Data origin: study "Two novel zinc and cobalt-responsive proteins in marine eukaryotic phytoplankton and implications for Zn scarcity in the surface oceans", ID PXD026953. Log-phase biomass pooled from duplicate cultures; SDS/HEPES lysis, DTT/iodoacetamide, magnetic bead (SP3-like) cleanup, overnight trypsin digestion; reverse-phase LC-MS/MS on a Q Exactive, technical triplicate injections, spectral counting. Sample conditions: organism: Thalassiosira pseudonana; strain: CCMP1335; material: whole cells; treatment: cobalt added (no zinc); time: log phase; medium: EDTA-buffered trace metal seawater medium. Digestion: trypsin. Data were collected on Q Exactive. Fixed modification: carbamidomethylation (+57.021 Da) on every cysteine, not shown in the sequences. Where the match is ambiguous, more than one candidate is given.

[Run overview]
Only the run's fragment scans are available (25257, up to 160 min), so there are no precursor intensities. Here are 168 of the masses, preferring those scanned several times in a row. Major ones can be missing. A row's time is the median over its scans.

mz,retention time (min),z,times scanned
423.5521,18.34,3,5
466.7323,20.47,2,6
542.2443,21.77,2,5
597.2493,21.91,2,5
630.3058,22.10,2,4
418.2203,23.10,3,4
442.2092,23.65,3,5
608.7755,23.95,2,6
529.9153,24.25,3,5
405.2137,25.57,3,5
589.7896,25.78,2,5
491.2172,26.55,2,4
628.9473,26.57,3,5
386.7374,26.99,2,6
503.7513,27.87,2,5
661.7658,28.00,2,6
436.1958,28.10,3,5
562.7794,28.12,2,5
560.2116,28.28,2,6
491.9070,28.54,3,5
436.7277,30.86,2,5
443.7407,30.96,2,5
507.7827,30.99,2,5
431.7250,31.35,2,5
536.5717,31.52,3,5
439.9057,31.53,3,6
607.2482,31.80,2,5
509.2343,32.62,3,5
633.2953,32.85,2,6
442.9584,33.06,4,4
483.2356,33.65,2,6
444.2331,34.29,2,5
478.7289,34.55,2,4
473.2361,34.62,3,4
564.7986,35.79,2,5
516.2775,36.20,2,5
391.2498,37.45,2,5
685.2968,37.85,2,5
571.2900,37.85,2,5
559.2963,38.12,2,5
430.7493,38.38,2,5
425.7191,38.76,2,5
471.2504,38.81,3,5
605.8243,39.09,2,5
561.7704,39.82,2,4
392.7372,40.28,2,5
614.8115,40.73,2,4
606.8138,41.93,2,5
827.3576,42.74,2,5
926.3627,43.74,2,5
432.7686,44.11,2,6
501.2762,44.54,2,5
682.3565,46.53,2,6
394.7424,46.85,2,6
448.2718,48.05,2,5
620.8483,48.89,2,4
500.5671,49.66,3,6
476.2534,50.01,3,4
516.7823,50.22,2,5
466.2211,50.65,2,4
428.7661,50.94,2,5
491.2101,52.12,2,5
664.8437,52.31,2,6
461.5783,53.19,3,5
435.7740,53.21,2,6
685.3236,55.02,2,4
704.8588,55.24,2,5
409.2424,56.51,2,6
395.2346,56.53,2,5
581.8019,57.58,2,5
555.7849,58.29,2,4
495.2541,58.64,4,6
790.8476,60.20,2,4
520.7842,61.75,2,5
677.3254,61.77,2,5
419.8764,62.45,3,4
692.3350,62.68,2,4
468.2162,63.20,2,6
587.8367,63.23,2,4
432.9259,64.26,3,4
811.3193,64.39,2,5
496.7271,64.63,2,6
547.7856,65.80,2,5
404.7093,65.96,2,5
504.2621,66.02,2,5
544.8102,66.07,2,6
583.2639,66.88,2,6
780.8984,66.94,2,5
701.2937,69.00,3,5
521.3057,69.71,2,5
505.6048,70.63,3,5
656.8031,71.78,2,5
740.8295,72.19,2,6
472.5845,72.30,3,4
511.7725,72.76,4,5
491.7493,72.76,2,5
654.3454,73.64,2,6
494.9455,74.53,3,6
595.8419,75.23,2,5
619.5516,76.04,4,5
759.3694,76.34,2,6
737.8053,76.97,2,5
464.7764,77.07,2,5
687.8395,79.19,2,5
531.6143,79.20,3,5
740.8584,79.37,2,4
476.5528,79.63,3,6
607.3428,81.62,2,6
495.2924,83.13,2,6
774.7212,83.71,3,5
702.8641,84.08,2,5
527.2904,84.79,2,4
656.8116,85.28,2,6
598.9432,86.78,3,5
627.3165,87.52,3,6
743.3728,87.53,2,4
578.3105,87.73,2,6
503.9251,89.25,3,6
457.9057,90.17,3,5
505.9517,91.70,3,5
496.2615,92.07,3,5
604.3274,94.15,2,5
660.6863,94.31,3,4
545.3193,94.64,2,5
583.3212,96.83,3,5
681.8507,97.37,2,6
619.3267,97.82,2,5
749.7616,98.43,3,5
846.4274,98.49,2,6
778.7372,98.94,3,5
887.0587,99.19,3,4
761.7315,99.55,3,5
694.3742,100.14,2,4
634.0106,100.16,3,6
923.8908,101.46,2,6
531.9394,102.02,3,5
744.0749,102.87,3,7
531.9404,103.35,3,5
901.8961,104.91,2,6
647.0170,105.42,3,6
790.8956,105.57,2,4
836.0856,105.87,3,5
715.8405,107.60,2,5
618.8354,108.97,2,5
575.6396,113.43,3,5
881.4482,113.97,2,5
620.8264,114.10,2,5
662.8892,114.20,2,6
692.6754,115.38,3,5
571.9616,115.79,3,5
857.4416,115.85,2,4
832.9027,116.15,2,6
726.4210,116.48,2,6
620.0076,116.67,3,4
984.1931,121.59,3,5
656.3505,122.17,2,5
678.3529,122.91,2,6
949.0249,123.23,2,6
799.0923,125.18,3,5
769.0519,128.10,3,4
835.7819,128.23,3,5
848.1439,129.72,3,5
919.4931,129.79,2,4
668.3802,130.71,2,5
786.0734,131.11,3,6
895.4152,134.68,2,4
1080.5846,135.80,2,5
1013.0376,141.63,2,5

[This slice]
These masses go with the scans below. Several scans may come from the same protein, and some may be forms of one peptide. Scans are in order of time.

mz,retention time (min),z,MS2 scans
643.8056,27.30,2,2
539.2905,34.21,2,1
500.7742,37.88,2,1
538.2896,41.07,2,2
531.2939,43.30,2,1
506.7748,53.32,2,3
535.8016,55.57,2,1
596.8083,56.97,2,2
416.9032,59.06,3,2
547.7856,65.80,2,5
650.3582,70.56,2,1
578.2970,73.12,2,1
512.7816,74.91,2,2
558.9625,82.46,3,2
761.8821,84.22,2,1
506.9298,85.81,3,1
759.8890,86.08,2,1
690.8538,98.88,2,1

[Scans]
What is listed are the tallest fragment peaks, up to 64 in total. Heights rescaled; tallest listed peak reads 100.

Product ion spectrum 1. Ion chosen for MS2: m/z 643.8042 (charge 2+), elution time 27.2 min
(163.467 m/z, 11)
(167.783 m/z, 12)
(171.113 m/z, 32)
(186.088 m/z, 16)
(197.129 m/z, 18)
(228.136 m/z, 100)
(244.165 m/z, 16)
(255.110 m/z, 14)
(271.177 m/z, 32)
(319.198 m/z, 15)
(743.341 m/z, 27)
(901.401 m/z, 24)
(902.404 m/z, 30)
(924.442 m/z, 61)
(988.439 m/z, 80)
What each peak is:
y(3)+: 319.20
y(7)+: 743.34
y(9)+: 901.40
y(10)+: 988.44
b(2)+: 171.11
b(3)+: 228.14
y(10)-CH4SO+: 924.44
int GGA: 186.09
First choice: LGGASGTGM[+15.9949]GYTAK, fairly confident, 90%

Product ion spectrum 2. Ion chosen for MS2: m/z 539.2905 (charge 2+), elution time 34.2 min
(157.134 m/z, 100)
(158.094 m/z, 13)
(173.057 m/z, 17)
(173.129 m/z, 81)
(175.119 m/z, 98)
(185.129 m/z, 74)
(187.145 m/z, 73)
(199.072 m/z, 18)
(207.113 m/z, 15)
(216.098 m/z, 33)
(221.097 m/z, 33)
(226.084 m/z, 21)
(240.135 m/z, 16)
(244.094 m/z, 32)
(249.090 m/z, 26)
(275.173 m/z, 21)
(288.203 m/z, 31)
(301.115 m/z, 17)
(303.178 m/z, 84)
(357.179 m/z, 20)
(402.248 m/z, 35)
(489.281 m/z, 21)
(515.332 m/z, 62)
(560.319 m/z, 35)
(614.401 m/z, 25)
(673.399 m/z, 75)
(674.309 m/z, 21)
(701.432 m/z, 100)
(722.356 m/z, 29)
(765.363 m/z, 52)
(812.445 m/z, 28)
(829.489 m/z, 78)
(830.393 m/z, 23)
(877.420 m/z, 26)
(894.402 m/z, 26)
What each peak is:
y(1)+: 175.12
y(2)+: 303.18
y(3)+: 402.25
y(4)+: 515.33
y(5)+: 614.40
y(6)+: 701.43
y(7)+: 829.49
b(2)+: 249.09
y(1)-NH3+: 158.09
a(2)+: 221.10
First choice: M[+15.9949]TQSVLVQR, confident, 99%

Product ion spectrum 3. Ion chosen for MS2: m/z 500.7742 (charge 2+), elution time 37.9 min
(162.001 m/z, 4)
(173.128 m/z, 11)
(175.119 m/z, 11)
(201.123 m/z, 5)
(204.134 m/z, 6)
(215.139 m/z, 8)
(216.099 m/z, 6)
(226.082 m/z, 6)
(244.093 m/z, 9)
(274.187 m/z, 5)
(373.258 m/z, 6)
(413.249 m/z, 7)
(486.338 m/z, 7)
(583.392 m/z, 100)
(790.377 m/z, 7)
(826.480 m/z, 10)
What each peak is:
y(1)+: 175.12
y(2)+: 274.19
y(3)+: 373.26
y(4)+: 486.34
y(5)+: 583.39
y(7)+: 826.48
int NE-CO: 216.10
int NE-H2O: 226.08
int NE: 244.09
First choice: SSNEPIVVR, confident, 99%

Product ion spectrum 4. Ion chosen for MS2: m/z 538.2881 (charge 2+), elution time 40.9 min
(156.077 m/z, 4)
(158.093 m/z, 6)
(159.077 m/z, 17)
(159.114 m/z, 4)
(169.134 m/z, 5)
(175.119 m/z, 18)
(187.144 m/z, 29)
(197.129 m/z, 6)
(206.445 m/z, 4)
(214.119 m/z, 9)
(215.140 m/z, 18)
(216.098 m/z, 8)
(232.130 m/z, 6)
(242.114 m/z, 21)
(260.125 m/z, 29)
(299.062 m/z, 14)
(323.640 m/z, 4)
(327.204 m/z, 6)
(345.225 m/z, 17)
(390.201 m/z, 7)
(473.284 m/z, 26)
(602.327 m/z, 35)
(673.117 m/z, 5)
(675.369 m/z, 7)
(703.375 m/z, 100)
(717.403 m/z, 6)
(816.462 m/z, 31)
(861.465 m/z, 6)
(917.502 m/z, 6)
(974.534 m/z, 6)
What each peak is:
y(1)+: 175.12
y(3)+: 345.23
y(4)+: 473.28
y(5)+: 602.33
y(6)+: 703.38
y(7)+: 816.46
y(8)+: 917.50
y(9)+: 974.53
b(2)+: 159.08
b(3)+: 260.13
y(1)-NH3+: 158.09
b(3)-H2O+: 242.11
a(3)+: 232.13
int TL-CO: 187.14
int TL-H2O: 197.13
int TL: 215.14
First choice: TGTLTEQGLR, confident, 99%

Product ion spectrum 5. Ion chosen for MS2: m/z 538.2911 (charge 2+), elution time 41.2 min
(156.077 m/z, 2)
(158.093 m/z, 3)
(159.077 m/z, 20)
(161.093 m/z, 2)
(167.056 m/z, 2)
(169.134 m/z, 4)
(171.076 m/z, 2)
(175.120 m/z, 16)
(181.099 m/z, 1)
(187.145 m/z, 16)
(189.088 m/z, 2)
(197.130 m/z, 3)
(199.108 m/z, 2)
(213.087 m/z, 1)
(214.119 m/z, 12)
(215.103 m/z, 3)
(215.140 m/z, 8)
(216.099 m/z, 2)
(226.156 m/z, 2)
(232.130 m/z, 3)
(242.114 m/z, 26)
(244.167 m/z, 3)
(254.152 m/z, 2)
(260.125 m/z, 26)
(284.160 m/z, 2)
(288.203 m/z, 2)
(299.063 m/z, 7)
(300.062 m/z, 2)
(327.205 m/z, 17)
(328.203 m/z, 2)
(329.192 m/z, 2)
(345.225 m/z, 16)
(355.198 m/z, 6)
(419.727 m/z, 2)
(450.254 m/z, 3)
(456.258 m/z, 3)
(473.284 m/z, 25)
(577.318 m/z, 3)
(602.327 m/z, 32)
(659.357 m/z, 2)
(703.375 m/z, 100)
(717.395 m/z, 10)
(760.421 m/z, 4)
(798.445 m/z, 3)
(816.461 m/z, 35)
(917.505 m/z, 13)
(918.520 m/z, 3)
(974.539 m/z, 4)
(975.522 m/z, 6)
The same precursor as scan 4 and at about the same time. The peaks in common include that scan's b(3)+, y(1)+, y(3)+, y(4)+, y(5)+, y(6)+, y(7)+ and y(8)+.
What each peak is:
y(1)+: 175.12
y(2)+: 288.20
y(3)+: 345.23
y(4)+: 473.28
y(5)+: 602.33
y(6)+: 703.38
y(7)+: 816.46
y(8)+: 917.51
b(2)+: 159.08
b(3)+: 260.13
y(1)-NH3+: 158.09
y(3)-NH3+: 328.20
y(4)-NH3+: 456.26
y(7)-H2O+: 798.45
y(8)-H2O++: 450.25
b(3)-H2O+: 242.11
b(4)-H2O+: 355.20
a(3)+: 232.13
int TL-CO: 187.15
int TL-H2O: 197.13
int TL: 215.14
First choice: TGTLTEQGLR, confident, 99%

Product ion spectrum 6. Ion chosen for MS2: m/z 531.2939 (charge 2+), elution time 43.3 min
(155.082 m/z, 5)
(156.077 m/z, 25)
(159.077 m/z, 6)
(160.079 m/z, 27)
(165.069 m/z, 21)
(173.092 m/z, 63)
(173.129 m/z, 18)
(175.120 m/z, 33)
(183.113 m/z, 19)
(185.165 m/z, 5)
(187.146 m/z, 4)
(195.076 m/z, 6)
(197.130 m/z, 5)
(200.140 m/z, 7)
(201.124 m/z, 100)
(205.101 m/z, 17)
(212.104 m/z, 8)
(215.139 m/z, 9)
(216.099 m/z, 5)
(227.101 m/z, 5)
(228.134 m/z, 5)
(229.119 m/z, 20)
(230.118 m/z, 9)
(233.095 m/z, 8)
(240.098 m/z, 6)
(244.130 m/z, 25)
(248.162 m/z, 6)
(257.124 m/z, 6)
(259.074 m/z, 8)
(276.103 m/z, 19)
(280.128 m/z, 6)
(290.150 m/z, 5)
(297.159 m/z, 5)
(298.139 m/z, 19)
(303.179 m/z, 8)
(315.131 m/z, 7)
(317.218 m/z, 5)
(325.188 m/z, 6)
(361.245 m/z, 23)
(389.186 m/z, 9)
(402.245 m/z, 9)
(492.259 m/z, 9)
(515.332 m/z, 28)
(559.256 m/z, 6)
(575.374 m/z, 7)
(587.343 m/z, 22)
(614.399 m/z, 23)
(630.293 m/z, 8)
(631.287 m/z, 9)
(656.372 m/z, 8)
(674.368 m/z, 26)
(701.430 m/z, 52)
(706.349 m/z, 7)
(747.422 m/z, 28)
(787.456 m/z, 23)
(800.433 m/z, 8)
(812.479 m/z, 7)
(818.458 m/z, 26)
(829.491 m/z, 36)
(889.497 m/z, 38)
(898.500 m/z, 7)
Compared with scan 2, the neutral mass is about 15.99 Da lighter. Recurring here: that scan's y(1)+, y(2)+, y(3)+, y(4)+, y(5)+, y(6)+ and y(7)+. Shifted by that mass: that scan's b(2)+ to 233.10.
What each peak is:
y(1)+: 175.12
y(2)+: 303.18
y(3)+: 402.25
y(4)+: 515.33
y(5)+: 614.40
y(6)+: 701.43
y(7)+: 829.49
b(2)+: 233.10
a(2)+: 205.10
First choice: MTQSVLVQR, confident, 99%

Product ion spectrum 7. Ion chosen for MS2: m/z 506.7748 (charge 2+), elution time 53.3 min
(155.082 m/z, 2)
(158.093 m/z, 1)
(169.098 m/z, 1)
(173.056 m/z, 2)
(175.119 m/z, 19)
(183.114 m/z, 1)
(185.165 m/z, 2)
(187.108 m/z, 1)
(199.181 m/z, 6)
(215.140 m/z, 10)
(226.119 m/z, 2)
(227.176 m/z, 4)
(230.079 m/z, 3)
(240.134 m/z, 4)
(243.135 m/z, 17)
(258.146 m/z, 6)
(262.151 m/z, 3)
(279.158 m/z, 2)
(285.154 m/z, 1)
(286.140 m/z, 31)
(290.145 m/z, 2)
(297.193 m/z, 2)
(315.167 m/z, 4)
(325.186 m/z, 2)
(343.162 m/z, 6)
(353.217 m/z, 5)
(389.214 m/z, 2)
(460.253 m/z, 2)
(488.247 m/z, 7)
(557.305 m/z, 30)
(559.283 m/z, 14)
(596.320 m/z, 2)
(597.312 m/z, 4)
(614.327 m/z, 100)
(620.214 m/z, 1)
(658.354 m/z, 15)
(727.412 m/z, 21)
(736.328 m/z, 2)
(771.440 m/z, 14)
What each peak is:
y(1)+: 175.12
y(2)+: 290.15
y(3)+: 389.21
y(4)+: 460.25
y(5)+: 557.31
y(5)++: 279.16
y(6)+: 614.33
y(7)+: 727.41
b(2)+: 173.06
b(3)+: 286.14
y(1)-NH3+: 158.09
y(6)-H2O+: 596.32
a(3)+: 258.15
int GP: 155.08
int PA: 169.10
int LI-CO: 199.18
int GPA: 226.12
int LI: 227.18
int GPAV: 325.19
First choice: GDLIGPAVDR, confident, 99%

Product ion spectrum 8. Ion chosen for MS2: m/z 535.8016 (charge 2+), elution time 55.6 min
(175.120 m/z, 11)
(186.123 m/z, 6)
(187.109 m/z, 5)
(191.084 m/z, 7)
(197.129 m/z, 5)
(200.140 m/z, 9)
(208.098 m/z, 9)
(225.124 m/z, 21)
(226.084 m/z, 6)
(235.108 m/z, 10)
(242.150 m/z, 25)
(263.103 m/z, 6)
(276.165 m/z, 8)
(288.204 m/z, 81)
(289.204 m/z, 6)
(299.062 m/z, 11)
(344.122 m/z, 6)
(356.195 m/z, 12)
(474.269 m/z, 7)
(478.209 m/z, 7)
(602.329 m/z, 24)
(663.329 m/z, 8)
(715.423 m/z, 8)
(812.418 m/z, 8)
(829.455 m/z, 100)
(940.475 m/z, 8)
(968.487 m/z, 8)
What each peak is:
y(1)+: 175.12
y(2)+: 288.20
y(4)+: 474.27
y(5)+: 602.33
y(7)+: 829.46
b(2)+: 242.15
b(3)+: 356.20
b(2)-NH3+: 225.12
First choice: LQNLQADLR, confident, 99%

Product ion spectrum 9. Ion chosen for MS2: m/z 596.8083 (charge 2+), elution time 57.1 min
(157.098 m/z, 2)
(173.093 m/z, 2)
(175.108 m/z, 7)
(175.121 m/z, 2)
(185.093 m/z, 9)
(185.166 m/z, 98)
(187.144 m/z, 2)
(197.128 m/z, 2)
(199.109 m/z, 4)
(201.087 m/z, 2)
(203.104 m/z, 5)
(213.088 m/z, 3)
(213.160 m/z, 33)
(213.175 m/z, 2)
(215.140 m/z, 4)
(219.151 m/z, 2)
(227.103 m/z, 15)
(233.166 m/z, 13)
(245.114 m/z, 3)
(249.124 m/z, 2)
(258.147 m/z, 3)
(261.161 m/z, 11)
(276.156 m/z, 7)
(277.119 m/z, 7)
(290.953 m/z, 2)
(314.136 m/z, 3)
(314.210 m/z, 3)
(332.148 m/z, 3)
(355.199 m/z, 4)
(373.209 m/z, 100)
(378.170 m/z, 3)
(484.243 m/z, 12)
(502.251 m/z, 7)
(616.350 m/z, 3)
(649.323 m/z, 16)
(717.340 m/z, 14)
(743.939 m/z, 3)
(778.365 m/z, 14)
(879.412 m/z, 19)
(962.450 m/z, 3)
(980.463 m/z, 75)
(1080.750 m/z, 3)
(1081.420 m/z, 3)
What each peak is:
y(2)+: 276.16
y(3)+: 373.21
y(4)+: 502.25
y(5)+: 649.32
y(6)+: 778.37
y(7)+: 879.41
y(8)+: 980.46
b(2)+: 213.16
b(3)+: 314.21
y(2)-H2O+: 258.15
y(3)-H2O+: 355.20
y(4)-H2O+: 484.24
y(8)-H2O+: 962.45
a(2)+: 185.17
int TT-CO: 175.11
int TT-H2O: 185.09
int IT-CO: 187.14
int IT-H2O: 197.13
int EP-CO: 199.11
int TT: 203.10
int IT: 215.14
int EP: 227.10
int EF-CO: 249.12
int EF: 277.12
int TTE-H2O: 314.14
int TTE: 332.15
int TEF: 378.17
First choice: VITTEFEPEK, confident, 99%

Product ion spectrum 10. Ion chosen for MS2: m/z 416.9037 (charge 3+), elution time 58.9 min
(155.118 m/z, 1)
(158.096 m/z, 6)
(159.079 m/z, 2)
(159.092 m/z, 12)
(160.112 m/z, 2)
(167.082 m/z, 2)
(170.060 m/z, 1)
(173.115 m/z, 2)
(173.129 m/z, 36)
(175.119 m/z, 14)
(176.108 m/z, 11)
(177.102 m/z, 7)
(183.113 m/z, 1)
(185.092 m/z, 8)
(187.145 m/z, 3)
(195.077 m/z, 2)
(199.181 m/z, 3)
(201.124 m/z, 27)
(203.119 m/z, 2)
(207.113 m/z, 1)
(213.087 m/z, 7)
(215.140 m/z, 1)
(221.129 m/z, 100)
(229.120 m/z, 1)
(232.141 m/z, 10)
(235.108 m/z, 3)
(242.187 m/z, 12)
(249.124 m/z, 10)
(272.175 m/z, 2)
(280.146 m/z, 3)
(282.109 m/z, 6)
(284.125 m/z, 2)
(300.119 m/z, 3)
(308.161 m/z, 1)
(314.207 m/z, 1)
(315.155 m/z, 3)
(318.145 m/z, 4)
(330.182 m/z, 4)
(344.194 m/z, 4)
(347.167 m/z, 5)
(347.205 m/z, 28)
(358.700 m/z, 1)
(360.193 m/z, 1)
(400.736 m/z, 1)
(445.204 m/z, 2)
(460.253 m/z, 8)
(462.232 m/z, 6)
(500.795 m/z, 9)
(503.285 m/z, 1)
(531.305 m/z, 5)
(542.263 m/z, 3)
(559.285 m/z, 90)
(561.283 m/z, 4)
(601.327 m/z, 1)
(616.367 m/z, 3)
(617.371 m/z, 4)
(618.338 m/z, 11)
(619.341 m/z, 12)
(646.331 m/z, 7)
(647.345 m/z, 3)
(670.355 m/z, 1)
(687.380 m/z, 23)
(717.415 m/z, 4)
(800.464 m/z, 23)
What each peak is:
y(1)+: 175.12
y(2)+: 232.14
y(3)++: 173.12
y(5)+: 503.29
y(6)+: 616.37
y(10)++: 531.31
imm W: 159.09
y(6)+ M+1: 617.37
First choice: WPKGYLSAIGR via the M+1 peak, tentative, 45%; or none of these, tentative, 55%

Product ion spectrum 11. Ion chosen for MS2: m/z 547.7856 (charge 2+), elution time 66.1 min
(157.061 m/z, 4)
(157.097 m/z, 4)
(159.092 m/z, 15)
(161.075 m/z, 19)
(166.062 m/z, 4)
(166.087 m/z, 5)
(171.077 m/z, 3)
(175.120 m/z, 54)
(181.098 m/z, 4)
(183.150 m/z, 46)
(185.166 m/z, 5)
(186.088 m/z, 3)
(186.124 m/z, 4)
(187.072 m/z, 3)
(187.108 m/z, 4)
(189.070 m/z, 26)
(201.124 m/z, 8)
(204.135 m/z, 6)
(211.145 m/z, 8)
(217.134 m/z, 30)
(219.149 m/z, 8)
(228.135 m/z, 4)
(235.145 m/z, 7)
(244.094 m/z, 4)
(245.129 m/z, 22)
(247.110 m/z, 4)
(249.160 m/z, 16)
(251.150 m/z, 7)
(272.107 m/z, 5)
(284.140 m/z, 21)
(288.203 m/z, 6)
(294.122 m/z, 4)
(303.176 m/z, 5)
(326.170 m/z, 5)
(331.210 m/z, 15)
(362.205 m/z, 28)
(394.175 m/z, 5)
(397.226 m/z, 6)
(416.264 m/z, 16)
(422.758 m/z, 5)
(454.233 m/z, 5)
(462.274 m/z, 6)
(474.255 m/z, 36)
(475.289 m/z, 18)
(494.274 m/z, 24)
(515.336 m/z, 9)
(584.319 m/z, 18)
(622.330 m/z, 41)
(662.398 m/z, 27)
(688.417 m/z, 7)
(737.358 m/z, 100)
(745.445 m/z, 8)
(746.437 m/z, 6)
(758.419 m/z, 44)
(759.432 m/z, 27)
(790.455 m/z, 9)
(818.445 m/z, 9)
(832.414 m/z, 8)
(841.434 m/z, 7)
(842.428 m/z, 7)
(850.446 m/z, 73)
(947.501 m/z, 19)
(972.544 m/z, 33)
What each peak is:
y(1)+: 175.12
y(3)+: 331.21
y(4)+: 494.27
y(5)+: 622.33
y(6)+: 737.36
y(7)+: 850.45
y(8)+: 947.50
y(8)++: 474.26
b(2)+: 245.13
a(2)+: 217.13
int GV: 157.10
int PI-CO: 183.15
int PI: 211.15
int DQ: 244.09
int PID: 326.17
int PIDQ: 454.23
First choice: FPIDQYGVR, confident, 99%

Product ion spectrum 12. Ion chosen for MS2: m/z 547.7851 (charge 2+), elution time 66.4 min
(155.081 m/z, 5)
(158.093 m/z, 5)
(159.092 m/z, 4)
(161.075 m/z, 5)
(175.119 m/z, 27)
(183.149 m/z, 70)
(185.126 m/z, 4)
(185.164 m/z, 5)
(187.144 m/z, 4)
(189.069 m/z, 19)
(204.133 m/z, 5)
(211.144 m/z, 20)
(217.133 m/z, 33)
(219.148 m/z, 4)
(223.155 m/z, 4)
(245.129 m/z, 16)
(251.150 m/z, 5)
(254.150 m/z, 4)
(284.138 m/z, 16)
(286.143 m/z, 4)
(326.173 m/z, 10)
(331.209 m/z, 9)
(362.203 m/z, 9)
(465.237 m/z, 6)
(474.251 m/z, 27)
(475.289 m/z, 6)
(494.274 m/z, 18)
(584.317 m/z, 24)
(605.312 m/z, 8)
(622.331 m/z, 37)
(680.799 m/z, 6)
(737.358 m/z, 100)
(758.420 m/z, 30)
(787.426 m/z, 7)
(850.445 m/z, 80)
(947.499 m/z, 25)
Same precursor as scan 11 and at about the same time. Recurring here: that scan's y(1)+, y(3)+, y(4)+, y(5)+, y(6)+, y(7)+, y(8)+ and y(8)++.
What each peak is:
y(1)+: 175.12
y(3)+: 331.21
y(4)+: 494.27
y(5)+: 622.33
y(6)+: 737.36
y(7)+: 850.45
y(8)+: 947.50
y(8)++: 474.25
b(2)+: 245.13
y(1)-NH3+: 158.09
a(2)+: 217.13
int PI-CO: 183.15
int PI: 211.14
int PID: 326.17
First choice: FPIDQYGVR, confident, 99%

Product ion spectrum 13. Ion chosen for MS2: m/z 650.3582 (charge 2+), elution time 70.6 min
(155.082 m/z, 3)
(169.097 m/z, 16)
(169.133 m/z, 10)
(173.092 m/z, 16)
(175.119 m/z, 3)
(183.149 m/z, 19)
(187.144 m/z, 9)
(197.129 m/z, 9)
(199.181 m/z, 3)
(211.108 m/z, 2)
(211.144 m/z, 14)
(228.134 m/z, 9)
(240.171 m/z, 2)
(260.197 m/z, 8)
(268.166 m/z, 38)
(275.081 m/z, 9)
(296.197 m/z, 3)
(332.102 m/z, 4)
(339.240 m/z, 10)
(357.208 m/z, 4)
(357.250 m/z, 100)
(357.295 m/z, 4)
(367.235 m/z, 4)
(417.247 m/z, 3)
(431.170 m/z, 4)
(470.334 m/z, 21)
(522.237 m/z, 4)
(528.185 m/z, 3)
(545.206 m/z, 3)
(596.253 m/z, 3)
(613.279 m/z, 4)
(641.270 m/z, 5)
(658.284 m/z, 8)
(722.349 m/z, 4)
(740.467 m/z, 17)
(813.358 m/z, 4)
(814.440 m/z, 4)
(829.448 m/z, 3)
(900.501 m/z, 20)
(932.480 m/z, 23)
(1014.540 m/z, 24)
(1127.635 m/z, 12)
What each peak is:
y(2)+: 260.20
y(3)+: 357.25
y(4)+: 470.33
y(7)+: 740.47
y(8)+: 900.50
y(9)+: 1014.54
y(10)+: 1127.64
b(2)+: 173.09
y(3)-H2O+: 339.24
b(2)-H2O+: 155.08
b(3)-H2O+: 268.17
b(8)-NH3+: 813.36
int LP-CO: 183.15
int LP: 211.14
int LN: 228.13
int NC: 275.08
int NCG: 332.10
int CGNV: 431.17
First choice: ATLNCGNVLPLK, confident, 99%

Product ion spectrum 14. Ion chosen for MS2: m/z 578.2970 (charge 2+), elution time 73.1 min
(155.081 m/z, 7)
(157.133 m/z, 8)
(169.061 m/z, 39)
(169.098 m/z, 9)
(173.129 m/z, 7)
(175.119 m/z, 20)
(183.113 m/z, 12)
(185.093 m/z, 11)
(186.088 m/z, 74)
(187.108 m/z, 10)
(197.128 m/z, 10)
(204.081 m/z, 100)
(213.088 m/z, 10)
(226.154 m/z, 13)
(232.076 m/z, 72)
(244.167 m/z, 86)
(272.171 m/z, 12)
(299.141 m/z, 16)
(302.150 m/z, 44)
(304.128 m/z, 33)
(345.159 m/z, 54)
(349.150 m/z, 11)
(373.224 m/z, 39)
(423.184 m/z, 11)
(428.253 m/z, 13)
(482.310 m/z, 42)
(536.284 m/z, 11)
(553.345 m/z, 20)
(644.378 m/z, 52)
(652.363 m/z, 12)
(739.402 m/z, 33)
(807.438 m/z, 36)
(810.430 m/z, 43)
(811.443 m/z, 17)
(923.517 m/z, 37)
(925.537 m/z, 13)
What each peak is:
y(6)+: 652.36
y(7)+: 739.40
y(8)+: 810.43
y(9)+: 923.52
b(2)+: 232.08
b(3)+: 345.16
a(2)+: 204.08
First choice: CALASALASYK via the M+1 peak, leaning, 70%; or none of these, doubtful, 30%

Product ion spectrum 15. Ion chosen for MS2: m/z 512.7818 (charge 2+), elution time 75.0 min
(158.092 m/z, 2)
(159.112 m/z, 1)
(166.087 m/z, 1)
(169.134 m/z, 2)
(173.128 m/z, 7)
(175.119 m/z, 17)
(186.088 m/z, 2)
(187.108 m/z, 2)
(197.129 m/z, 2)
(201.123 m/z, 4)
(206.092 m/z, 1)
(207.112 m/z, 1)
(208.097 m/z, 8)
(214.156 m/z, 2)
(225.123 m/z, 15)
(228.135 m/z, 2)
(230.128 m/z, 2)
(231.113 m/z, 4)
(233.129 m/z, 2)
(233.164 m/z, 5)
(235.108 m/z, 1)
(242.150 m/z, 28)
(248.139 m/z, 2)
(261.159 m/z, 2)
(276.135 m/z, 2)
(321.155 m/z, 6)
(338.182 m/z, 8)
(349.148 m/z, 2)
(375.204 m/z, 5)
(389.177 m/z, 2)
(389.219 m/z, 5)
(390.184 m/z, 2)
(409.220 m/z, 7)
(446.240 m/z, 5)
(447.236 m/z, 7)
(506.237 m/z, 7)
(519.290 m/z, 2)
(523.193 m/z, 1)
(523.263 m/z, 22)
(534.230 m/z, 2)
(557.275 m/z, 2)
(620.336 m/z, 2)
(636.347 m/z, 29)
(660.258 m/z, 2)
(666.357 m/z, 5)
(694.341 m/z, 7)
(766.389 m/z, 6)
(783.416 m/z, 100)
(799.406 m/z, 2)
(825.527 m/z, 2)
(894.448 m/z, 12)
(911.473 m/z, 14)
What each peak is:
y(1)+: 175.12
y(2)+: 338.18
y(3)+: 409.22
y(4)+: 523.26
y(5)+: 636.35
y(6)+: 783.42
y(7)+: 911.47
b(2)+: 242.15
b(3)+: 389.22
y(1)-NH3+: 158.09
y(2)-NH3+: 321.16
y(4)-NH3+: 506.24
y(6)-NH3+: 766.39
y(7)-NH3+: 894.45
b(2)-NH3+: 225.12
a(2)+: 214.16
int NA: 186.09
int AY-CO: 207.11
int LN: 228.14
int FL-CO: 233.16
int AY: 235.11
int QF-CO: 248.14
int FL: 261.16
int QF: 276.14
int FLN: 375.20
int FLNA: 446.24
First choice: IQFLNAYR, confident, 99%

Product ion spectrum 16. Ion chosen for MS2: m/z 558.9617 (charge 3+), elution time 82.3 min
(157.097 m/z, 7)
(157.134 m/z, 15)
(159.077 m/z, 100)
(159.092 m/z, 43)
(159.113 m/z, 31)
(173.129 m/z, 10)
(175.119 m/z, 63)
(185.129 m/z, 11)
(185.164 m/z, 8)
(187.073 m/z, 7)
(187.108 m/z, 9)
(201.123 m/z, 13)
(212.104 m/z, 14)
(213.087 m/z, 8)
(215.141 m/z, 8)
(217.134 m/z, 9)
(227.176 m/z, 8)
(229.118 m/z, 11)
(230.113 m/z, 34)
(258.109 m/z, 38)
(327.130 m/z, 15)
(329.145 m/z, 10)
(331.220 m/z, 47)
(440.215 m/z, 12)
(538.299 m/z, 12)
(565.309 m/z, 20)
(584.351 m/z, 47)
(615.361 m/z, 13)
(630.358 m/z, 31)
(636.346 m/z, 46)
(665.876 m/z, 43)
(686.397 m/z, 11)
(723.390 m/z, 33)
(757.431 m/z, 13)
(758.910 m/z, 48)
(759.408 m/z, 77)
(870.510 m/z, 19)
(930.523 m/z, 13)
What each peak is:
y(1)+: 175.12
y(2)+: 331.22
y(10)++: 538.30
y(12)++: 630.36
y(13)++: 665.88
y(14)++: 723.39
y(15)++: 758.91
b(2)+: 159.08
b(3)+: 230.11
b(3)-H2O+: 212.10
b(4)-H2O+: 327.13
int AI-CO: 157.13
int IS-CO: 173.13
int AI: 185.13
int AD: 187.07
int IS: 201.12
int AAD: 258.11
int AADA: 329.15
y(15)++ M+1: 759.41
First choice: SAADAAISATSALVDRR, fairly confident, 90%

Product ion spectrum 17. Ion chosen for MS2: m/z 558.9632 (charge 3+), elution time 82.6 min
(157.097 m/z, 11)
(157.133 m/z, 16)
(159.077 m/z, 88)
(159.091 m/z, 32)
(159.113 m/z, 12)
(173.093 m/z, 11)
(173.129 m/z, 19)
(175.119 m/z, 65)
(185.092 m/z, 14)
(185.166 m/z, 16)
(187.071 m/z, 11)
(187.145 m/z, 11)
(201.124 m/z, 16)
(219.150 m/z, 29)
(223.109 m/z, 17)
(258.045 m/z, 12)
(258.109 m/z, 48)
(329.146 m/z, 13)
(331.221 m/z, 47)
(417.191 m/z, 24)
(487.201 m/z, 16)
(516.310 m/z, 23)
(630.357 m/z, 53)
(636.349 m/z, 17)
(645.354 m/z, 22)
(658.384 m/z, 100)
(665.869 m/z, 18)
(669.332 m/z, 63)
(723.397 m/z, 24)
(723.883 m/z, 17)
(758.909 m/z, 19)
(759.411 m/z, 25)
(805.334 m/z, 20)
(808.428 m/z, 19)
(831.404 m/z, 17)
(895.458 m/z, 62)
The same precursor as scan 16 and at about the same time. Recurring here: that scan's b(2)+, y(1)+, y(2)+, y(12)++, y(14)++ and y(15)++.
What each peak is:
y(1)+: 175.12
y(2)+: 331.22
y(12)++: 630.36
y(14)++: 723.40
y(15)++: 758.91
b(2)+: 159.08
int AAD: 258.11
int AADA: 329.15
y(15)++ M+1: 759.41
First choice: SAADAAISATSALVDRR, fairly confident, 90%

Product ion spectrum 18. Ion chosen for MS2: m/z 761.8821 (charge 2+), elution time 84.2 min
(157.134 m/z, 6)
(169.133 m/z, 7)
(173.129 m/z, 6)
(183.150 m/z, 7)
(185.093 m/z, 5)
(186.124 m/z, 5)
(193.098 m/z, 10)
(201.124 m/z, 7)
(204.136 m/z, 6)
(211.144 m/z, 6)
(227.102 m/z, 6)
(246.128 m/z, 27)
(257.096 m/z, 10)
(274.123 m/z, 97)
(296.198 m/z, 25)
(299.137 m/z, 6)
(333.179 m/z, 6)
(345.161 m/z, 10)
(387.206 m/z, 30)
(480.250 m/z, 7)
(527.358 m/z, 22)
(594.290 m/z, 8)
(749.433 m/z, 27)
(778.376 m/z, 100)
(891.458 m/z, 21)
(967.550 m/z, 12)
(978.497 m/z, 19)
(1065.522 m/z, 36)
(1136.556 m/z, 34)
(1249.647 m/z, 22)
What each peak is:
y(3)+: 333.18
y(4)+: 480.25
y(5)+: 594.29
y(7)+: 778.38
y(8)+: 891.46
y(9)+: 978.50
y(10)+: 1065.52
y(11)+: 1136.56
y(12)+: 1249.65
b(2)+: 274.12
b(3)+: 387.21
a(2)+: 246.13
int SL-CO: 173.13
int LP-CO: 183.15
int PS: 185.09
int SL: 201.12
int LP: 211.14
int PSN: 299.14
int CLA: 345.16
First choice: LCLASSLPSNFGEK, confident, 99%

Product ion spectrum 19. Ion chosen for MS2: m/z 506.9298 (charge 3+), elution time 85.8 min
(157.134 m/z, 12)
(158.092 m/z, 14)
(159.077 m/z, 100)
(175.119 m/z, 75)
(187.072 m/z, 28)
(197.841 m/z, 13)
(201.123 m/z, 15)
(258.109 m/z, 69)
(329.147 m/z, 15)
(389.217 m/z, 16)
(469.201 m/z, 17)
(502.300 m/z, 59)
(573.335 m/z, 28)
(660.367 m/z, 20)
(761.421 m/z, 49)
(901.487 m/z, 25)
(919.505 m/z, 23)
What each peak is:
y(1)+: 175.12
y(3)+: 389.22
y(4)+: 502.30
y(5)+: 573.34
y(6)+: 660.37
y(7)+: 761.42
b(2)+: 159.08
y(1)-NH3+: 158.09
y(9)-H2O+: 901.49
b(6)-H2O+: 469.20
int AD: 187.07
int IS: 201.12
int AAD: 258.11
int AADA: 329.15
First choice: SAADAAISATSALVDR, fairly confident, 90%

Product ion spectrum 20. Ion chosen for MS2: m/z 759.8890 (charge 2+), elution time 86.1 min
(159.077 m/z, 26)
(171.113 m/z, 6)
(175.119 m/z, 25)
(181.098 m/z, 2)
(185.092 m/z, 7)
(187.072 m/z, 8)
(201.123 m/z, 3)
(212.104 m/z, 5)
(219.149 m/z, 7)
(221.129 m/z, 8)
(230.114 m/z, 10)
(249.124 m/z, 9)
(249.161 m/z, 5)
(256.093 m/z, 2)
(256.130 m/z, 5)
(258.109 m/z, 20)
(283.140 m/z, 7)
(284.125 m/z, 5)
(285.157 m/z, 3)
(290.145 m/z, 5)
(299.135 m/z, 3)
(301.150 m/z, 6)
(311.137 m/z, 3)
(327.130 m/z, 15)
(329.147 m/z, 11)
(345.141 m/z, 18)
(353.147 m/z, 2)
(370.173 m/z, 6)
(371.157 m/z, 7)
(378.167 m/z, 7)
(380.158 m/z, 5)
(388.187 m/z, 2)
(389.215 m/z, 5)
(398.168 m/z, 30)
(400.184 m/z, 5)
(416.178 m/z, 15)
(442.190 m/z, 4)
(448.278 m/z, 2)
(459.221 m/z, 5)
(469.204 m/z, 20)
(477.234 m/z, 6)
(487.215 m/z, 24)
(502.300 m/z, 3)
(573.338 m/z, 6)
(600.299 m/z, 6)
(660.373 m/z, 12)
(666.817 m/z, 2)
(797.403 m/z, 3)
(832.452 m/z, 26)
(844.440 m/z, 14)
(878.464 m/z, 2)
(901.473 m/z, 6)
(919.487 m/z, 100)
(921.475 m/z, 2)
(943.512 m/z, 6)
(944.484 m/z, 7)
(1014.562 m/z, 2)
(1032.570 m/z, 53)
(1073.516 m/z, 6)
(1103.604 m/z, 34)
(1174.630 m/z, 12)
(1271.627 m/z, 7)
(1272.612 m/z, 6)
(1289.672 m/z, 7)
The same neutral mass as scan 19, in a different charge state and at about the same time. Recurring here: scan 19's b(2)+, y(1)+, y(3)+, y(4)+, y(5)+ and y(6)+.
What each peak is:
y(1)+: 175.12
y(2)+: 290.15
y(3)+: 389.22
y(4)+: 502.30
y(5)+: 573.34
y(6)+: 660.37
y(8)+: 832.45
y(9)+: 919.49
y(10)+: 1032.57
y(11)+: 1103.60
y(13)+: 1289.67
b(2)+: 159.08
b(3)+: 230.11
b(4)+: 345.14
b(5)+: 416.18
b(6)+: 487.22
b(7)+: 600.30
y(9)-H2O+: 901.47
y(10)-H2O+: 1014.56
b(3)-H2O+: 212.10
b(4)-H2O+: 327.13
b(5)-H2O+: 398.17
b(6)-H2O+: 469.20
a(6)+: 459.22
int AD: 187.07
int IS: 201.12
int AAD: 258.11
int AADA: 329.15
First choice: SAADAAISATSALVDR, confident, 99%

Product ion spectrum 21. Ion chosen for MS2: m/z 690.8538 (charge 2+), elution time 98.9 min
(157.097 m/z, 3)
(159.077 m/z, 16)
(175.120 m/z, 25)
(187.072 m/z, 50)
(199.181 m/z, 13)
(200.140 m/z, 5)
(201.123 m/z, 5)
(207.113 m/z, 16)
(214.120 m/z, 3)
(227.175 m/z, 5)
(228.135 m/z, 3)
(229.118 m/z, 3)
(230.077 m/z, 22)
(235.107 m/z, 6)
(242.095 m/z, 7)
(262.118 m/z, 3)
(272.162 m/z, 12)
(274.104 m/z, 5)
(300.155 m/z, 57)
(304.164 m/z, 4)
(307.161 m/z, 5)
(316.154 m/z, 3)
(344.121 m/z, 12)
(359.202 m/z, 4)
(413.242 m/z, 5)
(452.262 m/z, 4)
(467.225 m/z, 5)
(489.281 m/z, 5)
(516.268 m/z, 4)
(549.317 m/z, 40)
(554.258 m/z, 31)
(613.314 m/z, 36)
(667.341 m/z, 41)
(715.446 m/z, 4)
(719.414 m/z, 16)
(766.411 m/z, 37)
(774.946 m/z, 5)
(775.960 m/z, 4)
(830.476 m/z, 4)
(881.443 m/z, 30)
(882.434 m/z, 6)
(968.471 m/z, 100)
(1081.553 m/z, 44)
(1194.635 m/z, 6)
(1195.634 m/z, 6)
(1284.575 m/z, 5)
What each peak is:
y(1)+: 175.12
y(2)+: 304.16
y(3)+: 467.23
y(4)+: 554.26
y(5)+: 667.34
y(6)+: 766.41
y(7)+: 881.44
y(8)+: 968.47
y(9)+: 1081.55
y(10)+: 1194.64
b(2)+: 187.07
b(3)+: 300.16
b(4)+: 413.24
a(2)+: 159.08
a(3)+: 272.16
int LL-CO: 199.18
int LS: 201.12
int LL: 227.18
y(10)+ M+1: 1195.63
First choice: GELLSDVLSYER, confident, 99%

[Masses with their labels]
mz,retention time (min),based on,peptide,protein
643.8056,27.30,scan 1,LGGASGTGM[+15.9949]GYTAK,Uncharacterized protein (B8C0R6)
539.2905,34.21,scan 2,M[+15.9949]TQSVLVQR,Cation transporting ATPase (B8CBD0)
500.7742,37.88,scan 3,SSNEPIVVR,PLD phosphodiesterase domain-containing protein (B5YN52)
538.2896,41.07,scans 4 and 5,TGTLTEQGLR,Cation transporting ATPase (B8CBD0)
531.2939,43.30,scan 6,MTQSVLVQR,Cation transporting ATPase (B8CBD0)
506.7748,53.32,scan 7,GDLIGPAVDR,Cation transporting ATPase (B8CBD0)
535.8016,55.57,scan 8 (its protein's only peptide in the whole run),LQNLQADLR,Fe2OG dioxygenase domain-containing protein (B8BY96) (rests on one peptide)
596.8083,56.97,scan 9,VITTEFEPEK,Thioredoxin domain-containing protein (B8BVM3)
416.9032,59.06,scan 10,WPKGYLSAIGR via the M+1 peak (only a guess),"PLD phosphodiesterase domain-containing protein (B5YN52), if the peptide is right"
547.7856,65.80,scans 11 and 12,FPIDQYGVR,Thioredoxin domain-containing protein (B8BVM3)
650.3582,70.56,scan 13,ATLNCGNVLPLK,RL8
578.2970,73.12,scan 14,CALASALASYK via the M+1 peak (uncertain),"Cation transporting ATPase (B8CBD0), if the peptide is right"
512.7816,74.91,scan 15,IQFLNAYR,RL8
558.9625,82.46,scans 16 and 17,SAADAAISATSALVDRR,Uncharacterized protein (B8C0R6)
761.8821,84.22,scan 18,LCLASSLPSNFGEK,Cation transporting ATPase (B8CBD0)
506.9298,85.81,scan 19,SAADAAISATSALVDR,Uncharacterized protein (B8C0R6)
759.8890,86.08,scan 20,SAADAAISATSALVDR,Uncharacterized protein (B8C0R6)
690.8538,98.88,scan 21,GELLSDVLSYER,Cation transporting ATPase (B8CBD0)

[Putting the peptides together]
- Scans 1, 16, 17, 19 and 20: 3 peptides of Uncharacterized protein (THAPSDRAFT_4946, B8C0R6, Thalassiosira pseudonana). These scans cover residues 2-18 and 158-171 of its 546 residues.
- Scans 2, 4, 5, 6, 7, 18 and 21: 5 peptides of Cation transporting ATPase (THAPSDRAFT_264004, B8CBD0, Thalassiosira pseudonana). These scans cover residues 205-216, 299-308, 351-360, 397-405 and 423-436 of its 776 residues. Scan 14 may belong here too.
- Scans 9, 11 and 12: 2 peptides of Thioredoxin domain-containing protein (THAPSDRAFT_14140, B8BVM3, Thalassiosira pseudonana). These scans cover residues 99-107 and 367-376 of its 457 residues.
- Scans 13 and 15: 2 peptides of RL8, ribosomal protein 8 (RL8, B8CCN2, Thalassiosira pseudonana). These scans cover residues 61-68 and 94-105 of its 257 residues.